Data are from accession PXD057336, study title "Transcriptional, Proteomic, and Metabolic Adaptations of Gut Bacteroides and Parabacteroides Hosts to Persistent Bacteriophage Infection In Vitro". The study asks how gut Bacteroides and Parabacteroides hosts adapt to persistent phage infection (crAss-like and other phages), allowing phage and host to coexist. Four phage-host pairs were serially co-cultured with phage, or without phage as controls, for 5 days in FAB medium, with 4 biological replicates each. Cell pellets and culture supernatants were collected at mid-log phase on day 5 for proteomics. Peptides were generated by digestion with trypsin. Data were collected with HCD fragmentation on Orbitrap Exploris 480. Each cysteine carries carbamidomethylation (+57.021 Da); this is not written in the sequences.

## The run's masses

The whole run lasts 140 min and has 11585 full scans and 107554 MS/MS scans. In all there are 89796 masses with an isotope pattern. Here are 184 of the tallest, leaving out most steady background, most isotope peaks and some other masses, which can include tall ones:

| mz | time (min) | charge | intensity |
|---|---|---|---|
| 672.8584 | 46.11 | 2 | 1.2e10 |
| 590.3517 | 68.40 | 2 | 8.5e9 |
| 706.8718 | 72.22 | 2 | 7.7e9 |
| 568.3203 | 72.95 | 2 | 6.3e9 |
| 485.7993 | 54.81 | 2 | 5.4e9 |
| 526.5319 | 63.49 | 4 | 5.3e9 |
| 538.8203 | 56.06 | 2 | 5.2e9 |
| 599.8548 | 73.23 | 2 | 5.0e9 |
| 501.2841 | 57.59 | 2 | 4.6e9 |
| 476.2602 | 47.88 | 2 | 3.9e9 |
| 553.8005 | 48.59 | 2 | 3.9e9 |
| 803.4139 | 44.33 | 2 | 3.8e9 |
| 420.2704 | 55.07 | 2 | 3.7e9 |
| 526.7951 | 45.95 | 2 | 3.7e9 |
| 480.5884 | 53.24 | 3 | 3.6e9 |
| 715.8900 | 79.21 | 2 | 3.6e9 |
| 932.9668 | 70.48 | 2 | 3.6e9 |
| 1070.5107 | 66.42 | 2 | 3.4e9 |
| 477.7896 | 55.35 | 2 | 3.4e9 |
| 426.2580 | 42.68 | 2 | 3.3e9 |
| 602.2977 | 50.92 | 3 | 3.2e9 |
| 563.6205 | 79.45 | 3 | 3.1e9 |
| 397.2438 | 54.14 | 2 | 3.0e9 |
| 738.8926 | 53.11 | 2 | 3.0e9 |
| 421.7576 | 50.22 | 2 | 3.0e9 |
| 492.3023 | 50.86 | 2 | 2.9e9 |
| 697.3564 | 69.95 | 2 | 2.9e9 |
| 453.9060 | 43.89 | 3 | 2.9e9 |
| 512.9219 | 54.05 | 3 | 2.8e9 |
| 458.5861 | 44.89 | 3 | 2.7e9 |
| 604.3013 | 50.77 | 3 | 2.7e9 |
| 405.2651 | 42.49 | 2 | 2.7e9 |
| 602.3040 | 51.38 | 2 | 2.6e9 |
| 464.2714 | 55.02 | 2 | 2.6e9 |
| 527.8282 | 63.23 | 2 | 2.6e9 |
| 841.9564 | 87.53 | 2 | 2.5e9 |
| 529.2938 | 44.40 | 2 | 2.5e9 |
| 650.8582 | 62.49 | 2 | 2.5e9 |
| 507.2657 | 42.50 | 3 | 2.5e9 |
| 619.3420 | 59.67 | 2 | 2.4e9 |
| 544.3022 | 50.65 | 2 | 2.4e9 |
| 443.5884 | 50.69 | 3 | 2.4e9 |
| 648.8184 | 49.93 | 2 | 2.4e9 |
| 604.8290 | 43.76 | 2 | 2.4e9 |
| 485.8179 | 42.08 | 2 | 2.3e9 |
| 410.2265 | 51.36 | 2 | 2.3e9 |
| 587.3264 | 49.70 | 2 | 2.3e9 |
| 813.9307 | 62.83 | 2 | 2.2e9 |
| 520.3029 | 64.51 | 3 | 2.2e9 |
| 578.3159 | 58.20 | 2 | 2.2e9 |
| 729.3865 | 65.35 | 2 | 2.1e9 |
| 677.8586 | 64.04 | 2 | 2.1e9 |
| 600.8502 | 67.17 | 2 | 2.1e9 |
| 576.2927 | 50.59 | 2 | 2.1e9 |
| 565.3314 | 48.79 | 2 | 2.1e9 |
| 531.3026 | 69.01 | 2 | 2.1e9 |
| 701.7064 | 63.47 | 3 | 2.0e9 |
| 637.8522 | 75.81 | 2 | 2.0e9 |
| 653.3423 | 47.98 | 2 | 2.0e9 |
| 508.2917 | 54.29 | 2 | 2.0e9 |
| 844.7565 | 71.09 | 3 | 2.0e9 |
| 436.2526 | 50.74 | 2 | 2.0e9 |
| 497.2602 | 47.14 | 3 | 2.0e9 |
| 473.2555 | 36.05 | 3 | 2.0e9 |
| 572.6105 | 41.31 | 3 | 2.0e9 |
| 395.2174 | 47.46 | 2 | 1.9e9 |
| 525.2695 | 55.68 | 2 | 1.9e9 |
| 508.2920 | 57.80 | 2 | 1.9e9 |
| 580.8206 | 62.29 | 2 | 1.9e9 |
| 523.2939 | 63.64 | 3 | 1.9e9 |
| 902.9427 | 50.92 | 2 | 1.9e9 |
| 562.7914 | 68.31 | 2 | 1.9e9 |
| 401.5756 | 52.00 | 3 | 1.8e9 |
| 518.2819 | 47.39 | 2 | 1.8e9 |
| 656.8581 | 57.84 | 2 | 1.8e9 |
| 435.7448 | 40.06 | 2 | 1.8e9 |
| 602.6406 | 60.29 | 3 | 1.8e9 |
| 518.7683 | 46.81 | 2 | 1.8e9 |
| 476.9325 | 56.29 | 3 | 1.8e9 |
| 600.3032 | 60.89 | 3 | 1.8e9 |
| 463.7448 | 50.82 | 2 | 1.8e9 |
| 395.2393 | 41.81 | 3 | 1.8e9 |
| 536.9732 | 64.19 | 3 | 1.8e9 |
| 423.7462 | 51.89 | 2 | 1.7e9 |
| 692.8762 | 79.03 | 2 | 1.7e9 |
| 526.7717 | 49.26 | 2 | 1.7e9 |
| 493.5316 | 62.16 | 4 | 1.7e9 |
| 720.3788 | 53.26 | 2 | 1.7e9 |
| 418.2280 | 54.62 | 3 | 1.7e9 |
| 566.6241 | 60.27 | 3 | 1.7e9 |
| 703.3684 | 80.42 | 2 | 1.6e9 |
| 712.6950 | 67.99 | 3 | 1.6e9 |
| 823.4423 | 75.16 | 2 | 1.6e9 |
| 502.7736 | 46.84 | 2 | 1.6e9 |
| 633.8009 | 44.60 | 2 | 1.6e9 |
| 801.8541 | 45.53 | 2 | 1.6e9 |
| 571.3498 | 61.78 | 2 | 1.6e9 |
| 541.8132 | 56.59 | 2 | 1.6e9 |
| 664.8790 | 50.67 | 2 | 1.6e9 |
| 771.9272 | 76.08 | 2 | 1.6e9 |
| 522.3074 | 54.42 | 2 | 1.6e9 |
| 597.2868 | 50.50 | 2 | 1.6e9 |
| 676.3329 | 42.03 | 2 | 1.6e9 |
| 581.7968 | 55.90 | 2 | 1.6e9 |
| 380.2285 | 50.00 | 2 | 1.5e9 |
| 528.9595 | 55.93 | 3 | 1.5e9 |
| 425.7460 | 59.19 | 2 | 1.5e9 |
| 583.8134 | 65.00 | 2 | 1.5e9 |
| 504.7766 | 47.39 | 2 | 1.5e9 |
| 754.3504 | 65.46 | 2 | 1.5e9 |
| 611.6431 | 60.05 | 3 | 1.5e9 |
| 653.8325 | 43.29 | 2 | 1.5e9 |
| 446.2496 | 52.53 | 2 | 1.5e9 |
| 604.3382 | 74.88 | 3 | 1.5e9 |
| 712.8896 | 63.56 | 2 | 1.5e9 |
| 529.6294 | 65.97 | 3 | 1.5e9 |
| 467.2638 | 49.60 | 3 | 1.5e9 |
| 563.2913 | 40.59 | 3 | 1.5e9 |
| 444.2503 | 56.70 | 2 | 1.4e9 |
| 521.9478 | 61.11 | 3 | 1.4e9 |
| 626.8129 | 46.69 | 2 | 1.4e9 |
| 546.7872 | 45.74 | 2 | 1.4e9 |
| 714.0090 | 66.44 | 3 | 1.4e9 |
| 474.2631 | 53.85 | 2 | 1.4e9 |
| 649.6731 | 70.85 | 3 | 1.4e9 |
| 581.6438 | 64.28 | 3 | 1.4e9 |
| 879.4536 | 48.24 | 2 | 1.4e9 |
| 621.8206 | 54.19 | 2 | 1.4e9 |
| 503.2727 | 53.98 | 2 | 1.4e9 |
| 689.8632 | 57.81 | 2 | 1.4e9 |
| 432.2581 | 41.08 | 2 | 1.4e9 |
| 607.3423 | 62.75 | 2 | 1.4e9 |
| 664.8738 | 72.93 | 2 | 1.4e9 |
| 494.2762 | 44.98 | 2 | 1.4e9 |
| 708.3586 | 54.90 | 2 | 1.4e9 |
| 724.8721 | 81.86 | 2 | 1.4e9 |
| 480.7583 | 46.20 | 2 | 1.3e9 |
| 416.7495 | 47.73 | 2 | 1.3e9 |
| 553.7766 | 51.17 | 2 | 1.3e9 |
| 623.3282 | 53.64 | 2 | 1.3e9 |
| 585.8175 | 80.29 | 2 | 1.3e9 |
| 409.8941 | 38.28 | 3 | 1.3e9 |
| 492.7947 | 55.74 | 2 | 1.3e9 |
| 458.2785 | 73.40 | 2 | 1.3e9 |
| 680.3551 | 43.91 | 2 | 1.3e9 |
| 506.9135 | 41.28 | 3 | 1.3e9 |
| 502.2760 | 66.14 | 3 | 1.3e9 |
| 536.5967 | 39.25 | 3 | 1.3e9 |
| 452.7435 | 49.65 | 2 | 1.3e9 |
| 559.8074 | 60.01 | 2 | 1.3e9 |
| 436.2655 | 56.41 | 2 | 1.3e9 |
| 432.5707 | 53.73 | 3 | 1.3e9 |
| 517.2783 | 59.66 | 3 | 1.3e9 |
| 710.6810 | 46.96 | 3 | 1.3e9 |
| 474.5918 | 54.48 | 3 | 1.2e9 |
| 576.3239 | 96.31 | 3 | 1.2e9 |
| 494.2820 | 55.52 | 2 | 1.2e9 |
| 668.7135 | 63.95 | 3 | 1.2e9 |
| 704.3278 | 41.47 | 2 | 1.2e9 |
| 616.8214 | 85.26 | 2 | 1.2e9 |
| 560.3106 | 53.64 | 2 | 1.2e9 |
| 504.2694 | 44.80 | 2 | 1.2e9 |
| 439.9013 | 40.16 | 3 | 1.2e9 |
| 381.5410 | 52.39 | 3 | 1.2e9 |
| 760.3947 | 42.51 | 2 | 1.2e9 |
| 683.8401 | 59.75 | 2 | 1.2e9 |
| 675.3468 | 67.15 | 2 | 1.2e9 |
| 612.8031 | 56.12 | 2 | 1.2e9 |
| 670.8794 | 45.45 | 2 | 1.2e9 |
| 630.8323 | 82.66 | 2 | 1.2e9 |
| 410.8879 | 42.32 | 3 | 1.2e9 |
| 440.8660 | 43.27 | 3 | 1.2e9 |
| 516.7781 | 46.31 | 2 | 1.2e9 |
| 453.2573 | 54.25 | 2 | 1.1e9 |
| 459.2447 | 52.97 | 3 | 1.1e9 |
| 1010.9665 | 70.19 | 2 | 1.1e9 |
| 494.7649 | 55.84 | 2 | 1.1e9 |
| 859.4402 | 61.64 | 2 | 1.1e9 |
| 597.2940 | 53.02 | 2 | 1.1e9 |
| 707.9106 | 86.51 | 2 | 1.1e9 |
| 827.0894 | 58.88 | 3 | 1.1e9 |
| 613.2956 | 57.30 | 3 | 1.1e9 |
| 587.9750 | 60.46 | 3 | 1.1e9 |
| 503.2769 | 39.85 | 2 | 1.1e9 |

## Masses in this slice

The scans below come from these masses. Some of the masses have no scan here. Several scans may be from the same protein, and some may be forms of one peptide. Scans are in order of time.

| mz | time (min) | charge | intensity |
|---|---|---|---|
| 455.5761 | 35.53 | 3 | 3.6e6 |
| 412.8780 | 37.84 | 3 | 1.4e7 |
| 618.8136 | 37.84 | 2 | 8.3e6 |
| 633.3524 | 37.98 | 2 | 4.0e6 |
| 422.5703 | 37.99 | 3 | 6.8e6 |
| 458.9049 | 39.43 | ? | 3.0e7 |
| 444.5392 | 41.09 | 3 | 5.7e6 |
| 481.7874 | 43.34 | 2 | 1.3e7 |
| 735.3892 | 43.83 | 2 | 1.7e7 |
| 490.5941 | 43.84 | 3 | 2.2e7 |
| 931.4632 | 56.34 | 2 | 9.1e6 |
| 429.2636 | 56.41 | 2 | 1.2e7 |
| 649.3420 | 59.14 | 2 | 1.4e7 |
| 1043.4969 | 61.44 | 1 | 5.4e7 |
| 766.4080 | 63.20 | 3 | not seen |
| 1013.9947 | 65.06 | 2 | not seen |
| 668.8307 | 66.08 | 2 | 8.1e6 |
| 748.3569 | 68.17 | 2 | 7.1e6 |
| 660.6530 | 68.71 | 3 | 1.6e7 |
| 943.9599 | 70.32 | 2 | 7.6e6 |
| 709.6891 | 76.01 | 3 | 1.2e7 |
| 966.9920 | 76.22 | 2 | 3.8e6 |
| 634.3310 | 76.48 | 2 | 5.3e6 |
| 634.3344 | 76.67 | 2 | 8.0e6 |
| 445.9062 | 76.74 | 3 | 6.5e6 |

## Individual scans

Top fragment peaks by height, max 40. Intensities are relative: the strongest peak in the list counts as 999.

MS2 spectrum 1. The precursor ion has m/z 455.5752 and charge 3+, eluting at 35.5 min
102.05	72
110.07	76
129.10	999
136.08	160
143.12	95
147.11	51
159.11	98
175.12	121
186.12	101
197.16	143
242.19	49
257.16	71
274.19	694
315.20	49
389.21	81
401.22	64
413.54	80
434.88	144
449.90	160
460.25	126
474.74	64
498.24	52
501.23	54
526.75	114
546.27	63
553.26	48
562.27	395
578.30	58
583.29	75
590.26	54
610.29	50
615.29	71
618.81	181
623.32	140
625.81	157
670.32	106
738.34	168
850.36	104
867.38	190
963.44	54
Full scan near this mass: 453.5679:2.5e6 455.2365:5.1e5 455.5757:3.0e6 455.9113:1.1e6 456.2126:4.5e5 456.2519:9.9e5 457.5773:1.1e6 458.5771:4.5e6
Best candidate: KIAGKEDYADVR (99%)
From: Trk system potassium uptake protein TrkA (trkA, A0A6N2WAU7, Bacteroides intestinalis)
Annotation:
  102.05 imm(E)
  136.08 imm(Y)
  175.12 y1
  186.12 int GK
  242.19 b2
  257.16 y2-NH3
  274.19 y2
  389.21 y3
  449.90 precursor-NH3+++
  460.25 y4
  498.24 y8++
  526.75 y9++
  546.27 b10++
  553.26 y10-H2O++
  562.27 y10++
  610.29 y11-NH3++
  618.81 y11++
  623.32 y5
  738.34 y6
  850.36 y7-NH3
  867.38 y7

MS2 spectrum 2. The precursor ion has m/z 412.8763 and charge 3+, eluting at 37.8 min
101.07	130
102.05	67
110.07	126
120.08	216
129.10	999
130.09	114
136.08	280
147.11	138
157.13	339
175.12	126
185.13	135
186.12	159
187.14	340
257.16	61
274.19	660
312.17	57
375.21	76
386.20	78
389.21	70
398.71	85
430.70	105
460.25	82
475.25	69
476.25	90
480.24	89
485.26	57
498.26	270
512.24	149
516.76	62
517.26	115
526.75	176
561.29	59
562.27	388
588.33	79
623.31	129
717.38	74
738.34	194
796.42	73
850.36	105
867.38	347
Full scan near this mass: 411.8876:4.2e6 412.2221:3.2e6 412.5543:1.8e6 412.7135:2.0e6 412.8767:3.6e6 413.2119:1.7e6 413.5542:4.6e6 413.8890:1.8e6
Against scan 1, the neutral mass is about 128.10 Da lighter. Recurring here: that scan's y2, y3, y4, y5, y6, y7, y9++ and y10++.
Best candidate: IAGKEDYADVR (99%)
From: Trk system potassium uptake protein TrkA (trkA, A0A6N2WAU7, Bacteroides intestinalis)
Annotation:
  102.05 imm(E)
  136.08 imm(Y)
  157.13 a2
  175.12 y1
  185.13 b2
  186.12 int GK
  257.16 y2-NH3
  274.19 y2
  386.20 int AGKE
  389.21 y3
  460.25 y4
  526.75 y9++
  562.27 y10++
  623.31 y5
  738.34 y6
  850.36 y7-NH3
  867.38 y7

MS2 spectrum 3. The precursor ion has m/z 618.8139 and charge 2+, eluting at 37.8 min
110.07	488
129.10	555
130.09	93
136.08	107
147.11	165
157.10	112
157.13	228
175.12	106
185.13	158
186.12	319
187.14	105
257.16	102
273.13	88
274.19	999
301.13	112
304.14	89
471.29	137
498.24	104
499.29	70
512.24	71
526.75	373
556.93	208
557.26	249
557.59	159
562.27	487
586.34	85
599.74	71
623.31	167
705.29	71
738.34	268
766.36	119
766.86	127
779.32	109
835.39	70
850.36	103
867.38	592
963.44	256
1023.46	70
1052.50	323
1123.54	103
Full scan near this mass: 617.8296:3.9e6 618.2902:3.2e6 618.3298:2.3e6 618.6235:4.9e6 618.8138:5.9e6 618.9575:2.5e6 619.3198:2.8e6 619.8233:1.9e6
The same neutral mass as scan 2, in a different charge state and at about the same time. Recurring here: scan 2's b2, y1, y2, y5, y6, y7, y9++ and y10++.
Best candidate: IAGKEDYADVR (99%)
From: Trk system potassium uptake protein TrkA (trkA, A0A6N2WAU7, Bacteroides intestinalis)
Annotation:
  136.08 imm(Y)
  157.13 a2
  175.12 y1
  185.13 b2
  186.12 int GK
  257.16 y2-NH3
  274.19 y2
  471.29 a5
  498.24 y8++
  499.29 b5
  526.75 y9++
  562.27 y10++
  623.31 y5
  738.34 y6
  850.36 y7-NH3
  867.38 y7
  963.44 b9
  1052.50 y9
  1123.54 y10

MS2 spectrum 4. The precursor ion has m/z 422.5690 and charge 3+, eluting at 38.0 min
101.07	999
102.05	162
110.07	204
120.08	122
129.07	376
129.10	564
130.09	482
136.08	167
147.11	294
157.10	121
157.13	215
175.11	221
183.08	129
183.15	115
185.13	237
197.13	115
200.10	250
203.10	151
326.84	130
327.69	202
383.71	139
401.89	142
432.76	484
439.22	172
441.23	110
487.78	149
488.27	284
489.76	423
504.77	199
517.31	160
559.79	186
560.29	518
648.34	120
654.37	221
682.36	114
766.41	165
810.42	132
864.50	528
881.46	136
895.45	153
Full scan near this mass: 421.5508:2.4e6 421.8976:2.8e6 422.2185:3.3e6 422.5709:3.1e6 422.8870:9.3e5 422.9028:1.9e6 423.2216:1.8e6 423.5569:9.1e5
Best candidate: TTAQPIHQITR (99%)
From: Prolyl tripeptidyl peptidase (ptpA_4, A0A6N2X9T5, Bacteroides intestinalis)
Annotation:
  101.07 imm(Q)
  110.07 imm(H)
  175.11 a2
  203.10 b2
  327.69 y5++
  432.76 y7++
  487.78 y8-H2O++
  488.27 y8-NH3++
  517.31 y4
  654.37 y5
  864.50 y7

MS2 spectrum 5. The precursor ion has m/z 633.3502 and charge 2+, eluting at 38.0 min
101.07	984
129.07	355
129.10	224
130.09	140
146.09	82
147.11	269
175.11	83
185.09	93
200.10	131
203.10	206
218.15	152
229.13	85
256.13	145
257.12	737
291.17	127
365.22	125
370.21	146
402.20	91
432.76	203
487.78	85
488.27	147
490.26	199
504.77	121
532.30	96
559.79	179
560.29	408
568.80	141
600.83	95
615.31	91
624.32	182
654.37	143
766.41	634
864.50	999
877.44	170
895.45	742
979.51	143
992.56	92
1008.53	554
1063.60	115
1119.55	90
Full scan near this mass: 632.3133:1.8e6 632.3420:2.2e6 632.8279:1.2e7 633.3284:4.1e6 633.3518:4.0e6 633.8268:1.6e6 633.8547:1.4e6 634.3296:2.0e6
Same neutral mass as scan 4, in a different charge state and at about the same time. Recurring here: scan 4's b2, y5, y7 and y7++.
Best candidate: TTAQPIHQITR (99%)
From: Prolyl tripeptidyl peptidase (ptpA_4, A0A6N2X9T5, Bacteroides intestinalis)
Annotation:
  101.07 imm(Q)
  175.11 a2
  185.09 b2-H2O
  203.10 b2
  256.13 b3-H2O
  402.20 b4
  432.76 y7++
  487.78 y8-H2O++
  488.27 y8-NH3++
  532.30 y9++
  654.37 y5
  864.50 y7
  877.44 b8
  992.56 y8
  1063.60 y9
Further peaks fit a co-eluting peptide: GAQLEGSKEFAK, 2+, precursor 632.83. Ions: b2 129.07, y1 147.11, y2 218.15, b3 257.12, y3 365.22, b4 370.21, y7 766.41, y8 895.45, y9 1008.53

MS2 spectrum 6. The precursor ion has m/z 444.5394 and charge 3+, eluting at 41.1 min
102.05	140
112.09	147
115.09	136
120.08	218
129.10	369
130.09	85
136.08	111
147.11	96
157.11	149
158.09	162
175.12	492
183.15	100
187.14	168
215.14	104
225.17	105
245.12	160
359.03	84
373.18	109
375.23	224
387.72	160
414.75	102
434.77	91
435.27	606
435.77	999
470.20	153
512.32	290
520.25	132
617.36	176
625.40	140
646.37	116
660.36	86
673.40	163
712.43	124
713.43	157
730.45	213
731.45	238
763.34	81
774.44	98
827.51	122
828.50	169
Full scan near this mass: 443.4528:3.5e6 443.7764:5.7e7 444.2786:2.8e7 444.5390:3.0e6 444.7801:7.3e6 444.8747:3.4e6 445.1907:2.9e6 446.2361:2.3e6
Best candidate: SREFENVCYK (90%)
From: Prolyl tripeptidyl peptidase (ptpA_4, A0A6N2X9T5, Bacteroides intestinalis)
Annotation:
  102.05 imm(E)
  112.09 imm(R-NH3)
  120.08 imm(F)
  129.10 y1-H2O
  130.09 y1-NH3
  136.08 imm(Y)
  147.11 y1
  373.18 b3
  470.20 y3
  520.25 b4
  763.34 b6
Further peaks fit a co-eluting peptide: RIIEISR, 2+, precursor 443.78. Ions: y1 175.12, y3 375.23, b4 512.32, y5 617.36, b5 625.40, b6 712.43, y6 730.45

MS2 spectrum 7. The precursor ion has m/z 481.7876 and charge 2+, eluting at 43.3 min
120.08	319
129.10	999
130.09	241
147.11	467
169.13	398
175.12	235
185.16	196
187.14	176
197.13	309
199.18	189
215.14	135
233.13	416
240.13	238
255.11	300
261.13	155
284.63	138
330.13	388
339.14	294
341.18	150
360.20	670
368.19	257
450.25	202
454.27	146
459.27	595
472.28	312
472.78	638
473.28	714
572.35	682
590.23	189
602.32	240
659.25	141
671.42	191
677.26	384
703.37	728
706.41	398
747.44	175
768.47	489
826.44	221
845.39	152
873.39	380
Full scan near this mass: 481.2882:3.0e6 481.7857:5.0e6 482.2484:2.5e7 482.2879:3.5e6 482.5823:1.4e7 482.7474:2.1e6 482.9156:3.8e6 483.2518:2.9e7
Best candidate: QKLEAFVK (65%) or anything else (35%)
From: RagB/SusD family nutrient uptake outer membrane protein (DWZ32_08905, A0AB37MEI8, Bacteroides intestinalis), if the peptide is right
Annotation:
  120.08 imm(F)
  129.10 y1-H2O
  130.09 y1-NH3
  147.11 y1
  240.13 b2-NH3
  472.78 precursor-H2O++
  473.28 precursor-NH3++
  706.41 y6
Further peaks fit a co-eluting peptide: RGDM[Oxidation]NSPVLVGGAR, 3+, precursor 482.25. Ions: y1 175.12, y4 360.20, y5 459.27, y6 572.35, b5 590.23, y7 671.42, b6 677.26, y8 768.47, b8 873.39

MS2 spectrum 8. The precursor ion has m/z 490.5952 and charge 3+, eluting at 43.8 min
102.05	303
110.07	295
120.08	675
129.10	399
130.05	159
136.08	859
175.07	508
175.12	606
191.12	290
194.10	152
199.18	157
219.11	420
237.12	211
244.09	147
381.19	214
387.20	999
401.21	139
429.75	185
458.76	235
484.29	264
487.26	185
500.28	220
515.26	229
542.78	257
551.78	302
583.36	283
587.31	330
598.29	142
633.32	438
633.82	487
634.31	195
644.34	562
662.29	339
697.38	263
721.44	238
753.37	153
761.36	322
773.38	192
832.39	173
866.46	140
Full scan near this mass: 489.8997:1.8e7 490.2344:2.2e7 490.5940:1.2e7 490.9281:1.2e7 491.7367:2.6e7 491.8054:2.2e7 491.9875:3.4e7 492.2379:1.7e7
Best candidate: KNQLVNEGSLPDR (99%)
From: Prolyl tripeptidyl peptidase (ptpA_4, A0A6N2X9T5, Bacteroides intestinalis)
Annotation:
  102.05 imm(E)
  175.12 y1
  194.10 y3++
  387.20 y3
  484.29 b4
  500.28 y4
  583.36 b5
  587.31 y5
  644.34 y6
  773.38 y7

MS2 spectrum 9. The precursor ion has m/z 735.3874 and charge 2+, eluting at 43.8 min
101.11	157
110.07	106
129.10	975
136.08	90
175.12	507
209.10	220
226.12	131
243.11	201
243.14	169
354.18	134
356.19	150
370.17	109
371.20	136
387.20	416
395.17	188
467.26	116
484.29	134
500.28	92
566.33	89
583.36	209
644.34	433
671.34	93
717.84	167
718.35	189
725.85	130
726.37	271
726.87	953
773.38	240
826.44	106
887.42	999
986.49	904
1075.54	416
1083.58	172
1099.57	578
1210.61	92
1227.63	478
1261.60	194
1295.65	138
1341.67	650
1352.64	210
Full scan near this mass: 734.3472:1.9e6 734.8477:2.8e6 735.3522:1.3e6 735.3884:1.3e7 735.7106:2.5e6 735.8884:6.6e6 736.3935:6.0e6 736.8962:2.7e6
The same neutral mass as scan 8, at another charge and at about the same time. The peaks in common include that scan's b4, b5, y1, y3, y4, y6 and y7.
Best candidate: KNQLVNEGSLPDR (99%)
From: Prolyl tripeptidyl peptidase (ptpA_4, A0A6N2X9T5, Bacteroides intestinalis)
Annotation:
  101.11 a1
  175.12 y1
  226.12 b2-NH3
  243.11 int NQ
  243.14 b2
  354.18 b3-NH3
  356.19 int NQL
  370.17 y3-NH3
  371.20 b3
  387.20 y3
  467.26 b4-NH3
  484.29 b4
  500.28 y4
  566.33 b5-NH3
  583.36 b5
  644.34 y6
  671.34 y12++
  726.87 precursor-NH3++
  773.38 y7
  826.44 b7
  887.42 y8
  986.49 y9
  1083.58 b10
  1099.57 y10
  1210.61 y11-NH3
  1227.63 y11
  1295.65 b12
  1341.67 y12

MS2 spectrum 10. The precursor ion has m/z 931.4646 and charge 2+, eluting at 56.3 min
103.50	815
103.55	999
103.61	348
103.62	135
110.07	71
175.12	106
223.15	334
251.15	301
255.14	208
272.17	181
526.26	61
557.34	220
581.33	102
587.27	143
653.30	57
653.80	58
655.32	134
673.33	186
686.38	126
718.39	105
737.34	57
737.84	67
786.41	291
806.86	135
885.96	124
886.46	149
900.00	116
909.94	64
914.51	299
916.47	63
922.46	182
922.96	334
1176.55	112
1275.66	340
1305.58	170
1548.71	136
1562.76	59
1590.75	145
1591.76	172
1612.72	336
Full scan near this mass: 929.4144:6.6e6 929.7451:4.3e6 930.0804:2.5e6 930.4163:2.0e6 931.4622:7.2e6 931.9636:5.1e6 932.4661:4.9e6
Best candidate: ACAGARPYSIEEVSVPR (90%)
From: RagB/SusD family nutrient uptake outer membrane protein (DWZ32_08905, A0AB37MEI8, Bacteroides intestinalis)
Annotation:
  175.12 y1
  255.14 y2-NH3
  272.17 y2
  557.34 y5
  587.27 b6
  653.30 b12++
  653.80 b12++ M+1
  686.38 y6
  737.34 b14-H2O++
  737.84 b14-NH3++
  922.46 precursor-H2O++
  922.96 precursor-NH3++
  1176.55 b11
  1275.66 y11
  1305.58 b12
  1562.76 a15
  1590.75 b15
  1591.76 b15 M+1

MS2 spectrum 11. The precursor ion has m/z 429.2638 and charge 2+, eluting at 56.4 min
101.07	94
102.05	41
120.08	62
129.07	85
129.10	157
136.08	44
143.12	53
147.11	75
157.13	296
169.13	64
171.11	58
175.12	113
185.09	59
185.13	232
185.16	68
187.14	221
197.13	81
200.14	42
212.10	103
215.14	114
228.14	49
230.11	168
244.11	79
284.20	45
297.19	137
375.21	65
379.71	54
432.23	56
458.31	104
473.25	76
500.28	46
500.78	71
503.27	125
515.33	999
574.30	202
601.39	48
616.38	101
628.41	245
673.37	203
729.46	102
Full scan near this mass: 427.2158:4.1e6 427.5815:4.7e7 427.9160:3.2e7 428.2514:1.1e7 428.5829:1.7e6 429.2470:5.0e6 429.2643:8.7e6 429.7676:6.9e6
Best candidate: GATIGGLIR (99%)
From: Trk system potassium uptake protein TrkA (trkA, A0A6N2WAU7, Bacteroides intestinalis)
Annotation:
  101.07 a2
  129.07 b2
  175.12 y1
  212.10 b3-H2O
  230.11 b3
  284.20 int GLI
  458.31 y4
  515.33 y5
  628.41 y6
  729.46 y7

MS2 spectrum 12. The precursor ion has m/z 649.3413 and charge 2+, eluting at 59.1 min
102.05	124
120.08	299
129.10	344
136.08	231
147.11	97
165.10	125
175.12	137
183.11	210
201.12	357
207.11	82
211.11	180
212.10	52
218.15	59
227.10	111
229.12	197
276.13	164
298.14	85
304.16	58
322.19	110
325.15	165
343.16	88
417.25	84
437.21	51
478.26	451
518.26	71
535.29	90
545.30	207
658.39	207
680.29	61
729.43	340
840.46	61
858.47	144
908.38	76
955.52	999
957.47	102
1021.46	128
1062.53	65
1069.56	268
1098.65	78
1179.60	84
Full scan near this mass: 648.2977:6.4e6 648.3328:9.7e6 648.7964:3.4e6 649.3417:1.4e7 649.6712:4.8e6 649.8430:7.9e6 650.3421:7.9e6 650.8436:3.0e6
Best candidate: EVNPEAIQLER (99%)
From: Prolyl tripeptidyl peptidase (ptpA_4, A0A6N2X9T5, Bacteroides intestinalis)
Annotation:
  102.05 a1
  175.12 y1
  201.12 a2
  211.11 b2-H2O
  212.10 int NP
  227.10 int PE
  229.12 b2
  298.14 int PEA
  304.16 y2
  325.15 b3-H2O
  343.16 b3
  417.25 y3
  478.26 y8++
  535.29 y9++
  545.30 y4
  658.39 y5
  729.43 y6
  840.46 y7-H2O
  858.47 y7
  955.52 y8
  1069.56 y9

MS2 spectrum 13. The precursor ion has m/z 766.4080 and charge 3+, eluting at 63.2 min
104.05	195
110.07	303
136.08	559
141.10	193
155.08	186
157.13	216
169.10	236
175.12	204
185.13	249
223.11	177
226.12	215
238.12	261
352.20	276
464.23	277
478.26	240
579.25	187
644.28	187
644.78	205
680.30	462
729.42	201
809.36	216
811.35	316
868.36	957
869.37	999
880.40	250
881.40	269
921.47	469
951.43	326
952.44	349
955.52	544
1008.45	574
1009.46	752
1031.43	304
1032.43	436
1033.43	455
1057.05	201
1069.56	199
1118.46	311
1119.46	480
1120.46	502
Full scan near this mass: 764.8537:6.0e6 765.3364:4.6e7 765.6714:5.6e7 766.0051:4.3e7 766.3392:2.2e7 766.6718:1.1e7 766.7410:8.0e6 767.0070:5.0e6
Relative to scan 12, this peptide measures about 999.53 Da heavier. Recurring here: that scan's y1, y6, y8, y8++ and y9.
Best candidate: LASALSNASGKEVNPEAIQLER (90%)
From: Prolyl tripeptidyl peptidase (ptpA_4, A0A6N2X9T5, Bacteroides intestinalis)
Annotation:
  157.13 a2
  175.12 y1
  185.13 b2
  478.26 y8++
  729.42 y6
  921.47 y17++
  955.52 y8
  1057.05 y20++
  1069.56 y9
Further peaks fit a co-eluting peptide: TLHPDNMAAGPASYGMTDTMGR, 3+, precursor 765.34. Ions: b3 352.20, y4 464.23, y5 579.25, y6 680.30, b7 809.36, y7 811.35, y8 868.36, b8 880.40, b9 951.43, b10 1008.45, y9 1031.43, y10 1118.46

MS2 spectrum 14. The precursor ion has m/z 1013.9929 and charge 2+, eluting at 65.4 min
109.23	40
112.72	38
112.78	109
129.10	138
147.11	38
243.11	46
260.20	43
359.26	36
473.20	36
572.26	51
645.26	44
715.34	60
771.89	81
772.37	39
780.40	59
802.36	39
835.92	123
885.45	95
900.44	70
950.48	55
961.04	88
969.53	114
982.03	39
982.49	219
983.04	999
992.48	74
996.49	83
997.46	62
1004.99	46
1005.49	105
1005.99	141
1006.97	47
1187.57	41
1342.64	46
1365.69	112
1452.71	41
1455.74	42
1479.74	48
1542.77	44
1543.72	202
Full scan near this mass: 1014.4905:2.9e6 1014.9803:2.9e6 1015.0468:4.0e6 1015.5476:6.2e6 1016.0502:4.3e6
Best candidate: QNFANSPYIATNSMVQNK (90%)
From: histidine kinase (DWX27_11985, A0A3E4L3F0, Bacteroides intestinalis)
Annotation:
  129.10 y1-H2O
  147.11 y1
  243.11 b2
  645.26 b6-NH3
  992.48 y9
  1365.69 y12
  1452.71 y13

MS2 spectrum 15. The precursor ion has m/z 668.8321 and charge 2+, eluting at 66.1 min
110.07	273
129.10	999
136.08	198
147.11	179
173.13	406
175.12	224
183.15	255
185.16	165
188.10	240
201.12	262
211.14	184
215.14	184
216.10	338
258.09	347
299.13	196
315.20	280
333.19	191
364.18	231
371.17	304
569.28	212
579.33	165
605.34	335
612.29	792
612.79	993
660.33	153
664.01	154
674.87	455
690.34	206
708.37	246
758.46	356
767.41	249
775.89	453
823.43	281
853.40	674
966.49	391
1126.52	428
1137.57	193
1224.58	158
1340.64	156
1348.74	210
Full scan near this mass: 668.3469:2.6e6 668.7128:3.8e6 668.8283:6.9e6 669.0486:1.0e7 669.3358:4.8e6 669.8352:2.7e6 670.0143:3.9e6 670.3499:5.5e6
Best candidate: IPCIYEVETGR (99%)
From: Prolyl tripeptidyl peptidase (ptpA_4, A0A6N2X9T5, Bacteroides intestinalis)
Annotation:
  136.08 imm(Y)
  175.12 y1
  183.15 a2
  211.14 b2
  333.19 y3
  371.17 b3
  612.29 y10++
  612.79 y10++ M+1
  690.34 y6
  853.40 y7
  966.49 y8
  1126.52 y9

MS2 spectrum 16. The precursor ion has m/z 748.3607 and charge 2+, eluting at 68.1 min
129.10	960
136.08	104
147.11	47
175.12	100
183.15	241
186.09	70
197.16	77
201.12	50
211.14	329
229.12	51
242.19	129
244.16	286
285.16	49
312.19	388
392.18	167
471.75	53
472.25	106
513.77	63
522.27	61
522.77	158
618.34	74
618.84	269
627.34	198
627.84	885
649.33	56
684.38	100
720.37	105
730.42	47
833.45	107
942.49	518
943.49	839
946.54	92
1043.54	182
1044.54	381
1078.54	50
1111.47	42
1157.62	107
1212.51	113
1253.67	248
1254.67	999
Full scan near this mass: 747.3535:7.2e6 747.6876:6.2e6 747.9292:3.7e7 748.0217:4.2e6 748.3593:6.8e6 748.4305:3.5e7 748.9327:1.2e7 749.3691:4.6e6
Best candidate: NMTACMLATNLGAK (60%) or anything else (40%)
From: Trk system potassium uptake protein TrkA (trkA, A0A6N2WAU7, Bacteroides intestinalis), if the peptide is right
Annotation:
  129.10 y1-H2O
  147.11 y1
  201.12 y2-NH3
  1078.54 y10
Further peaks fit a co-eluting peptide: M[Oxidation]GNTMLLATVCAAK, 2+, precursor 748.86. Ions: y6 649.33, y7 720.37, y8 833.45, y9 946.54

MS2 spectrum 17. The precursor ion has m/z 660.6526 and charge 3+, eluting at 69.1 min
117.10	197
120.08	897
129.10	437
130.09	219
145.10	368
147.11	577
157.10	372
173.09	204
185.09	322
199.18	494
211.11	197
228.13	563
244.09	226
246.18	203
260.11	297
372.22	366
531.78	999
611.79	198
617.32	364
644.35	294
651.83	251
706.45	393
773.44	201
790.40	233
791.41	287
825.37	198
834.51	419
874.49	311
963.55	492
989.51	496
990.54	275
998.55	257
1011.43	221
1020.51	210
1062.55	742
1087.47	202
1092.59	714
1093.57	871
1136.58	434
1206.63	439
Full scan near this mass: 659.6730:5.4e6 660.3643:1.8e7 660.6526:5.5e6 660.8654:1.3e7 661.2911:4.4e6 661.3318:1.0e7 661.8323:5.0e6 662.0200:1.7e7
Best candidate: TANDCIATLSAAFPEDKR (60%) or anything else (40%)
From: RagB/SusD family nutrient uptake outer membrane protein (DWZ32_08905, A0AB37MEI8, Bacteroides intestinalis), if the peptide is right
Annotation:
  120.08 imm(F)
  145.10 a2
  173.09 b2
  644.35 y5
  791.41 y6
  1020.51 y9
Further peaks fit a co-eluting peptide: INEEQYALLVK, 2+, precursor 660.36. Ions: y1 147.11, b2 228.13, y2 246.18, y6 706.45, y7 834.51, y8 963.55, y9 1092.59, y10 1206.63

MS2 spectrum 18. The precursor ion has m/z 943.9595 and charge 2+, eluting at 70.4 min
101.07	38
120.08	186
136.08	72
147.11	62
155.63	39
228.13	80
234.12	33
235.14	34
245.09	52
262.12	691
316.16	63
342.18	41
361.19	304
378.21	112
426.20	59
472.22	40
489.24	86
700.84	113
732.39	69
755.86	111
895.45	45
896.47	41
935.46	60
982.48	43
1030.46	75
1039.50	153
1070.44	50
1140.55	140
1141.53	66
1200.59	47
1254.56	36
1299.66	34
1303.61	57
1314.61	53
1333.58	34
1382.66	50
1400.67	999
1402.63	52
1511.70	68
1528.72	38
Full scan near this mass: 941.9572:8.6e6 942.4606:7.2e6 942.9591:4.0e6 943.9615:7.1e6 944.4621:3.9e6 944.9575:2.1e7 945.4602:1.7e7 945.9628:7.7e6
Best candidate: YVYYVESSPADQLQPK (90%)
From: Prolyl tripeptidyl peptidase (ptpA_4, A0A6N2X9T5, Bacteroides intestinalis)
Annotation:
  101.07 imm(Q)
  136.08 imm(Y)
  147.11 y1
  235.14 a2
  426.20 b3
  896.47 y8
  935.46 precursor-NH3++
  1141.53 b10-H2O
  1402.63 b12

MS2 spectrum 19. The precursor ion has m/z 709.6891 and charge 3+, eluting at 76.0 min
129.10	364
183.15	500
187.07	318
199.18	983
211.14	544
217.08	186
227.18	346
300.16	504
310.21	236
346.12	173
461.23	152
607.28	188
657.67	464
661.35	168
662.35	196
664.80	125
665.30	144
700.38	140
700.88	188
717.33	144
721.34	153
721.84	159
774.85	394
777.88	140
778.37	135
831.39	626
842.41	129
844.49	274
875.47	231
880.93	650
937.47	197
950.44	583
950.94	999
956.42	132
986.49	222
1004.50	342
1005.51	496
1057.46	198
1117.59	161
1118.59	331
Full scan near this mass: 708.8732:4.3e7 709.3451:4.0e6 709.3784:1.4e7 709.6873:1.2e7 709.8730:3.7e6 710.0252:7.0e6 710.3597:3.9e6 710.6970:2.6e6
Best candidate: GVPLVLDTMTDDEKLNNPR (90%) or LISEELLDGVTHDAQENSR via the M+1 peak (5%)
From: RagB/SusD family nutrient uptake outer membrane protein (DWZ32_08905, A0AB37MEI8, Bacteroides intestinalis)
Annotation (top candidate):
  129.10 a2
  657.67 y17+++
  717.33 y12++
  774.85 y13++
  831.39 y14++
  880.93 y15++
  937.47 y16++

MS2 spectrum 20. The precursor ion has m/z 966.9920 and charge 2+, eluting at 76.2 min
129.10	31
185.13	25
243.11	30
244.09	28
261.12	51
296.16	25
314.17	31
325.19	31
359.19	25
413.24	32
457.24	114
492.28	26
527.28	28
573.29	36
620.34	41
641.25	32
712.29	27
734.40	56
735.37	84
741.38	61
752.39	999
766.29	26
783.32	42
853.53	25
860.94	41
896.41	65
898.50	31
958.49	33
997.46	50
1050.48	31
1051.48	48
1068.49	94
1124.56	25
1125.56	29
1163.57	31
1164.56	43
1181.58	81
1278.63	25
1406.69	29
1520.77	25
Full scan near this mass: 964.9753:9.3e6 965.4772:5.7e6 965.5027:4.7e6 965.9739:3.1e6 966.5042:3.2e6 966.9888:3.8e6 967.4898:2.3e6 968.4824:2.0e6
Best candidate: AITPADNNEAAIPPTPVQN (90%)
From: RagB/SusD family nutrient uptake outer membrane protein (DWZ32_08905, A0AB37MEI8, Bacteroides intestinalis)
Annotation:
  185.13 b2
  243.11 y2-H2O
  244.09 y2-NH3
  261.12 y2
  296.16 int PPT
  325.19 int PVQ
  457.24 y4
  492.28 int PPTPV
  620.34 int PPTPVQ
  641.25 int PADNNE
  752.39 y7
  997.46 b10
  1050.48 b11-H2O
  1068.49 b11
  1163.57 b12-H2O
  1164.56 b12-H2O M+1
  1181.58 b12
  1278.63 b13

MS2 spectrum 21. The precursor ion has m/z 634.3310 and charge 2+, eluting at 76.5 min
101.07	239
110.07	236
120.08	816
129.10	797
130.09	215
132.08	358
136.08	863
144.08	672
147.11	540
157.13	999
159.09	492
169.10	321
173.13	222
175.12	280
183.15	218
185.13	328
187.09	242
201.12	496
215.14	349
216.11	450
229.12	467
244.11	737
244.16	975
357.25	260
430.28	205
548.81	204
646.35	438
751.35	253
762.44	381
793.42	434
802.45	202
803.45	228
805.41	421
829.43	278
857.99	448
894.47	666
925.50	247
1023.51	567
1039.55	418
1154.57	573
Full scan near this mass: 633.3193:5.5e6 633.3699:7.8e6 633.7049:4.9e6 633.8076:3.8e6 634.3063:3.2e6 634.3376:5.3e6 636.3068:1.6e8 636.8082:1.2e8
Best candidate: IDNYEYLLPK (99%)
From: Trk system potassium uptake protein TrkA (trkA, A0A6N2WAU7, Bacteroides intestinalis)
Annotation:
  129.10 y1-H2O
  130.09 y1-NH3
  136.08 imm(Y)
  147.11 y1
  201.12 a2
  229.12 b2
  244.16 y2
  357.25 y3
  762.44 y6
  925.50 y7
  1039.55 y8
  1154.57 y9
Further peaks fit a co-eluting peptide: GWETFTDAAIR, 2+, precursor 633.81. Ions: y1 175.12, b2 244.11, y4 430.28, y6 646.35, y7 793.42, y8 894.47, y9 1023.51

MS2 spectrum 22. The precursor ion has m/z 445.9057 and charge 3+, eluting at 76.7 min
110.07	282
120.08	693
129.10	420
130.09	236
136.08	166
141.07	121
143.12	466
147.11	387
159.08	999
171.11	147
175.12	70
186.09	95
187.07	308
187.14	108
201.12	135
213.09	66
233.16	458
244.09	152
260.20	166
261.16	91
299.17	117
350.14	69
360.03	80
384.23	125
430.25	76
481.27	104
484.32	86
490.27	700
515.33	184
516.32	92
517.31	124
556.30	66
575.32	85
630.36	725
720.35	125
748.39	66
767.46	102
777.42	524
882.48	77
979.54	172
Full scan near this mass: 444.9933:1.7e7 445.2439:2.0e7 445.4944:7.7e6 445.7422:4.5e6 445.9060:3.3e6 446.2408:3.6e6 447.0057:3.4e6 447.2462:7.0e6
Best candidate: DAGLPDHIAWIK (99%)
From: Prolyl tripeptidyl peptidase (ptpA_4, A0A6N2X9T5, Bacteroides intestinalis)
Annotation:
  110.07 imm(H)
  129.10 y1-H2O
  130.09 y1-NH3
  143.12 int GL-CO
  147.11 y1
  159.08 a2
  171.11 int GL
  187.07 b2
  213.09 int PD
  244.09 b3
  260.20 y2
  350.14 int PDH
  384.23 y6++
  481.27 y8-H2O++
  490.27 y8++
  517.31 y4
  575.32 y10++
  720.35 int PDHIAW
  767.46 y6
  882.48 y7
  979.54 y8

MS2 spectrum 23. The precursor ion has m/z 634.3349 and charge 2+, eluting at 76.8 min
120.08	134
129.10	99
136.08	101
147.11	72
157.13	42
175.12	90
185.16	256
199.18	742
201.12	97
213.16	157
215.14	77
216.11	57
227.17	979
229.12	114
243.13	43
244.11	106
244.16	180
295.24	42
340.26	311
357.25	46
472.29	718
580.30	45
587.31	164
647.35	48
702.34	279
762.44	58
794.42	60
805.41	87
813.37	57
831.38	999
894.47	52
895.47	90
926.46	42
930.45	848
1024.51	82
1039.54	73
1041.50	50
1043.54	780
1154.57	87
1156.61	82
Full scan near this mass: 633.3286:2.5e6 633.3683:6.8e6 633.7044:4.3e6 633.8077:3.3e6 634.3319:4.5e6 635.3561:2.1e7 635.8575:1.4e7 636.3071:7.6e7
Same precursor as scan 21 and at about the same time. The peaks in common include scan 21's b2, y1, y2, y3, y6, y8 and y9.
Best candidate: IDNYEYLLPK (90%)
From: Trk system potassium uptake protein TrkA (trkA, A0A6N2WAU7, Bacteroides intestinalis)
Annotation:
  129.10 y1-H2O
  136.08 imm(Y)
  147.11 y1
  201.12 a2
  229.12 b2
  244.16 y2
  357.25 y3
  762.44 y6
  1024.51 b8
  1039.54 y8
  1154.57 y9

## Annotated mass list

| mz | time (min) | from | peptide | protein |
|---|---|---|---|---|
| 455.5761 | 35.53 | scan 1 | KIAGKEDYADVR | trkA |
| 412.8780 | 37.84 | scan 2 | IAGKEDYADVR | trkA |
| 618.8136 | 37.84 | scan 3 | IAGKEDYADVR | trkA |
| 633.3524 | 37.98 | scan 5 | TTAQPIHQITR | Prolyl tripeptidyl peptidase (A0A6N2X9T5) |
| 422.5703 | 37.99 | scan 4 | TTAQPIHQITR | Prolyl tripeptidyl peptidase (A0A6N2X9T5) |
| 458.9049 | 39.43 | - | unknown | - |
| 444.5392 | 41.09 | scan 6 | SREFENVCYK | Prolyl tripeptidyl peptidase (A0A6N2X9T5) |
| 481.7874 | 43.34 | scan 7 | QKLEAFVK (uncertain) | RagB/SusD family nutrient uptake outer membrane protein (A0AB37MEI8), if the peptide is right |
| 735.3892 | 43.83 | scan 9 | KNQLVNEGSLPDR | Prolyl tripeptidyl peptidase (A0A6N2X9T5) |
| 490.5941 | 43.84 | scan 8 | KNQLVNEGSLPDR | Prolyl tripeptidyl peptidase (A0A6N2X9T5) |
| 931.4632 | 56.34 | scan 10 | ACAGARPYSIEEVSVPR | RagB/SusD family nutrient uptake outer membrane protein (A0AB37MEI8) |
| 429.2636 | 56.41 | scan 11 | GATIGGLIR | trkA |
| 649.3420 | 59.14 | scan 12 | EVNPEAIQLER | Prolyl tripeptidyl peptidase (A0A6N2X9T5) |
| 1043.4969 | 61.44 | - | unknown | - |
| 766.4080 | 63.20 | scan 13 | LASALSNASGKEVNPEAIQLER | Prolyl tripeptidyl peptidase (A0A6N2X9T5) |
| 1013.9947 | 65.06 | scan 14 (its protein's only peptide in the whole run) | QNFANSPYIATNSMVQNK | histidine kinase (A0A3E4L3F0) (rests on one peptide) |
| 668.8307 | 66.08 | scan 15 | IPCIYEVETGR | Prolyl tripeptidyl peptidase (A0A6N2X9T5) |
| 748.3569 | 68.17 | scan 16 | NMTACMLATNLGAK (uncertain) | trkA, if the peptide is right |
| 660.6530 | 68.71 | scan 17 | TANDCIATLSAAFPEDKR (uncertain) | RagB/SusD family nutrient uptake outer membrane protein (A0AB37MEI8), if the peptide is right |
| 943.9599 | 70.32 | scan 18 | YVYYVESSPADQLQPK | Prolyl tripeptidyl peptidase (A0A6N2X9T5) |
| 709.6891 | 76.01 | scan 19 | GVPLVLDTMTDDEKLNNPR | RagB/SusD family nutrient uptake outer membrane protein (A0AB37MEI8) |
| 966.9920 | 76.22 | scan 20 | AITPADNNEAAIPPTPVQN | RagB/SusD family nutrient uptake outer membrane protein (A0AB37MEI8) |
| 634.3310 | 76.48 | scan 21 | IDNYEYLLPK | trkA |
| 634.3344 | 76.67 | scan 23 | IDNYEYLLPK | trkA |
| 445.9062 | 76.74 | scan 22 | DAGLPDHIAWIK | Prolyl tripeptidyl peptidase (A0A6N2X9T5) |

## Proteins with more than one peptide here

- Scans 1, 2, 3, 11, 21 and 23: 4 peptides of Trk system potassium uptake protein TrkA (trkA, A0A6N2WAU7, Bacteroides intestinalis). These scans cover residues 98-107, 219-230 and 402-410 of its 446 residues. Scan 16 may belong here too.
- Scans 4, 5, 6, 8, 9, 12, 13, 15, 18 and 22: 8 peptides of Prolyl tripeptidyl peptidase (ptpA_4, A0A6N2X9T5, Bacteroides intestinalis). These scans cover residues 90-111, 136-148, 231-246, 263-273, 370-380, 568-577 and 581-592 of its 749 residues.
- Scans 10, 19 and 20: 3 peptides of RagB/SusD family nutrient uptake outer membrane protein (DWZ32_08905, A0AB37MEI8, Bacteroides intestinalis). These scans cover residues 187-205, 268-284 and 529-547 of its 547 residues. Scans 7 and 17 may belong here too.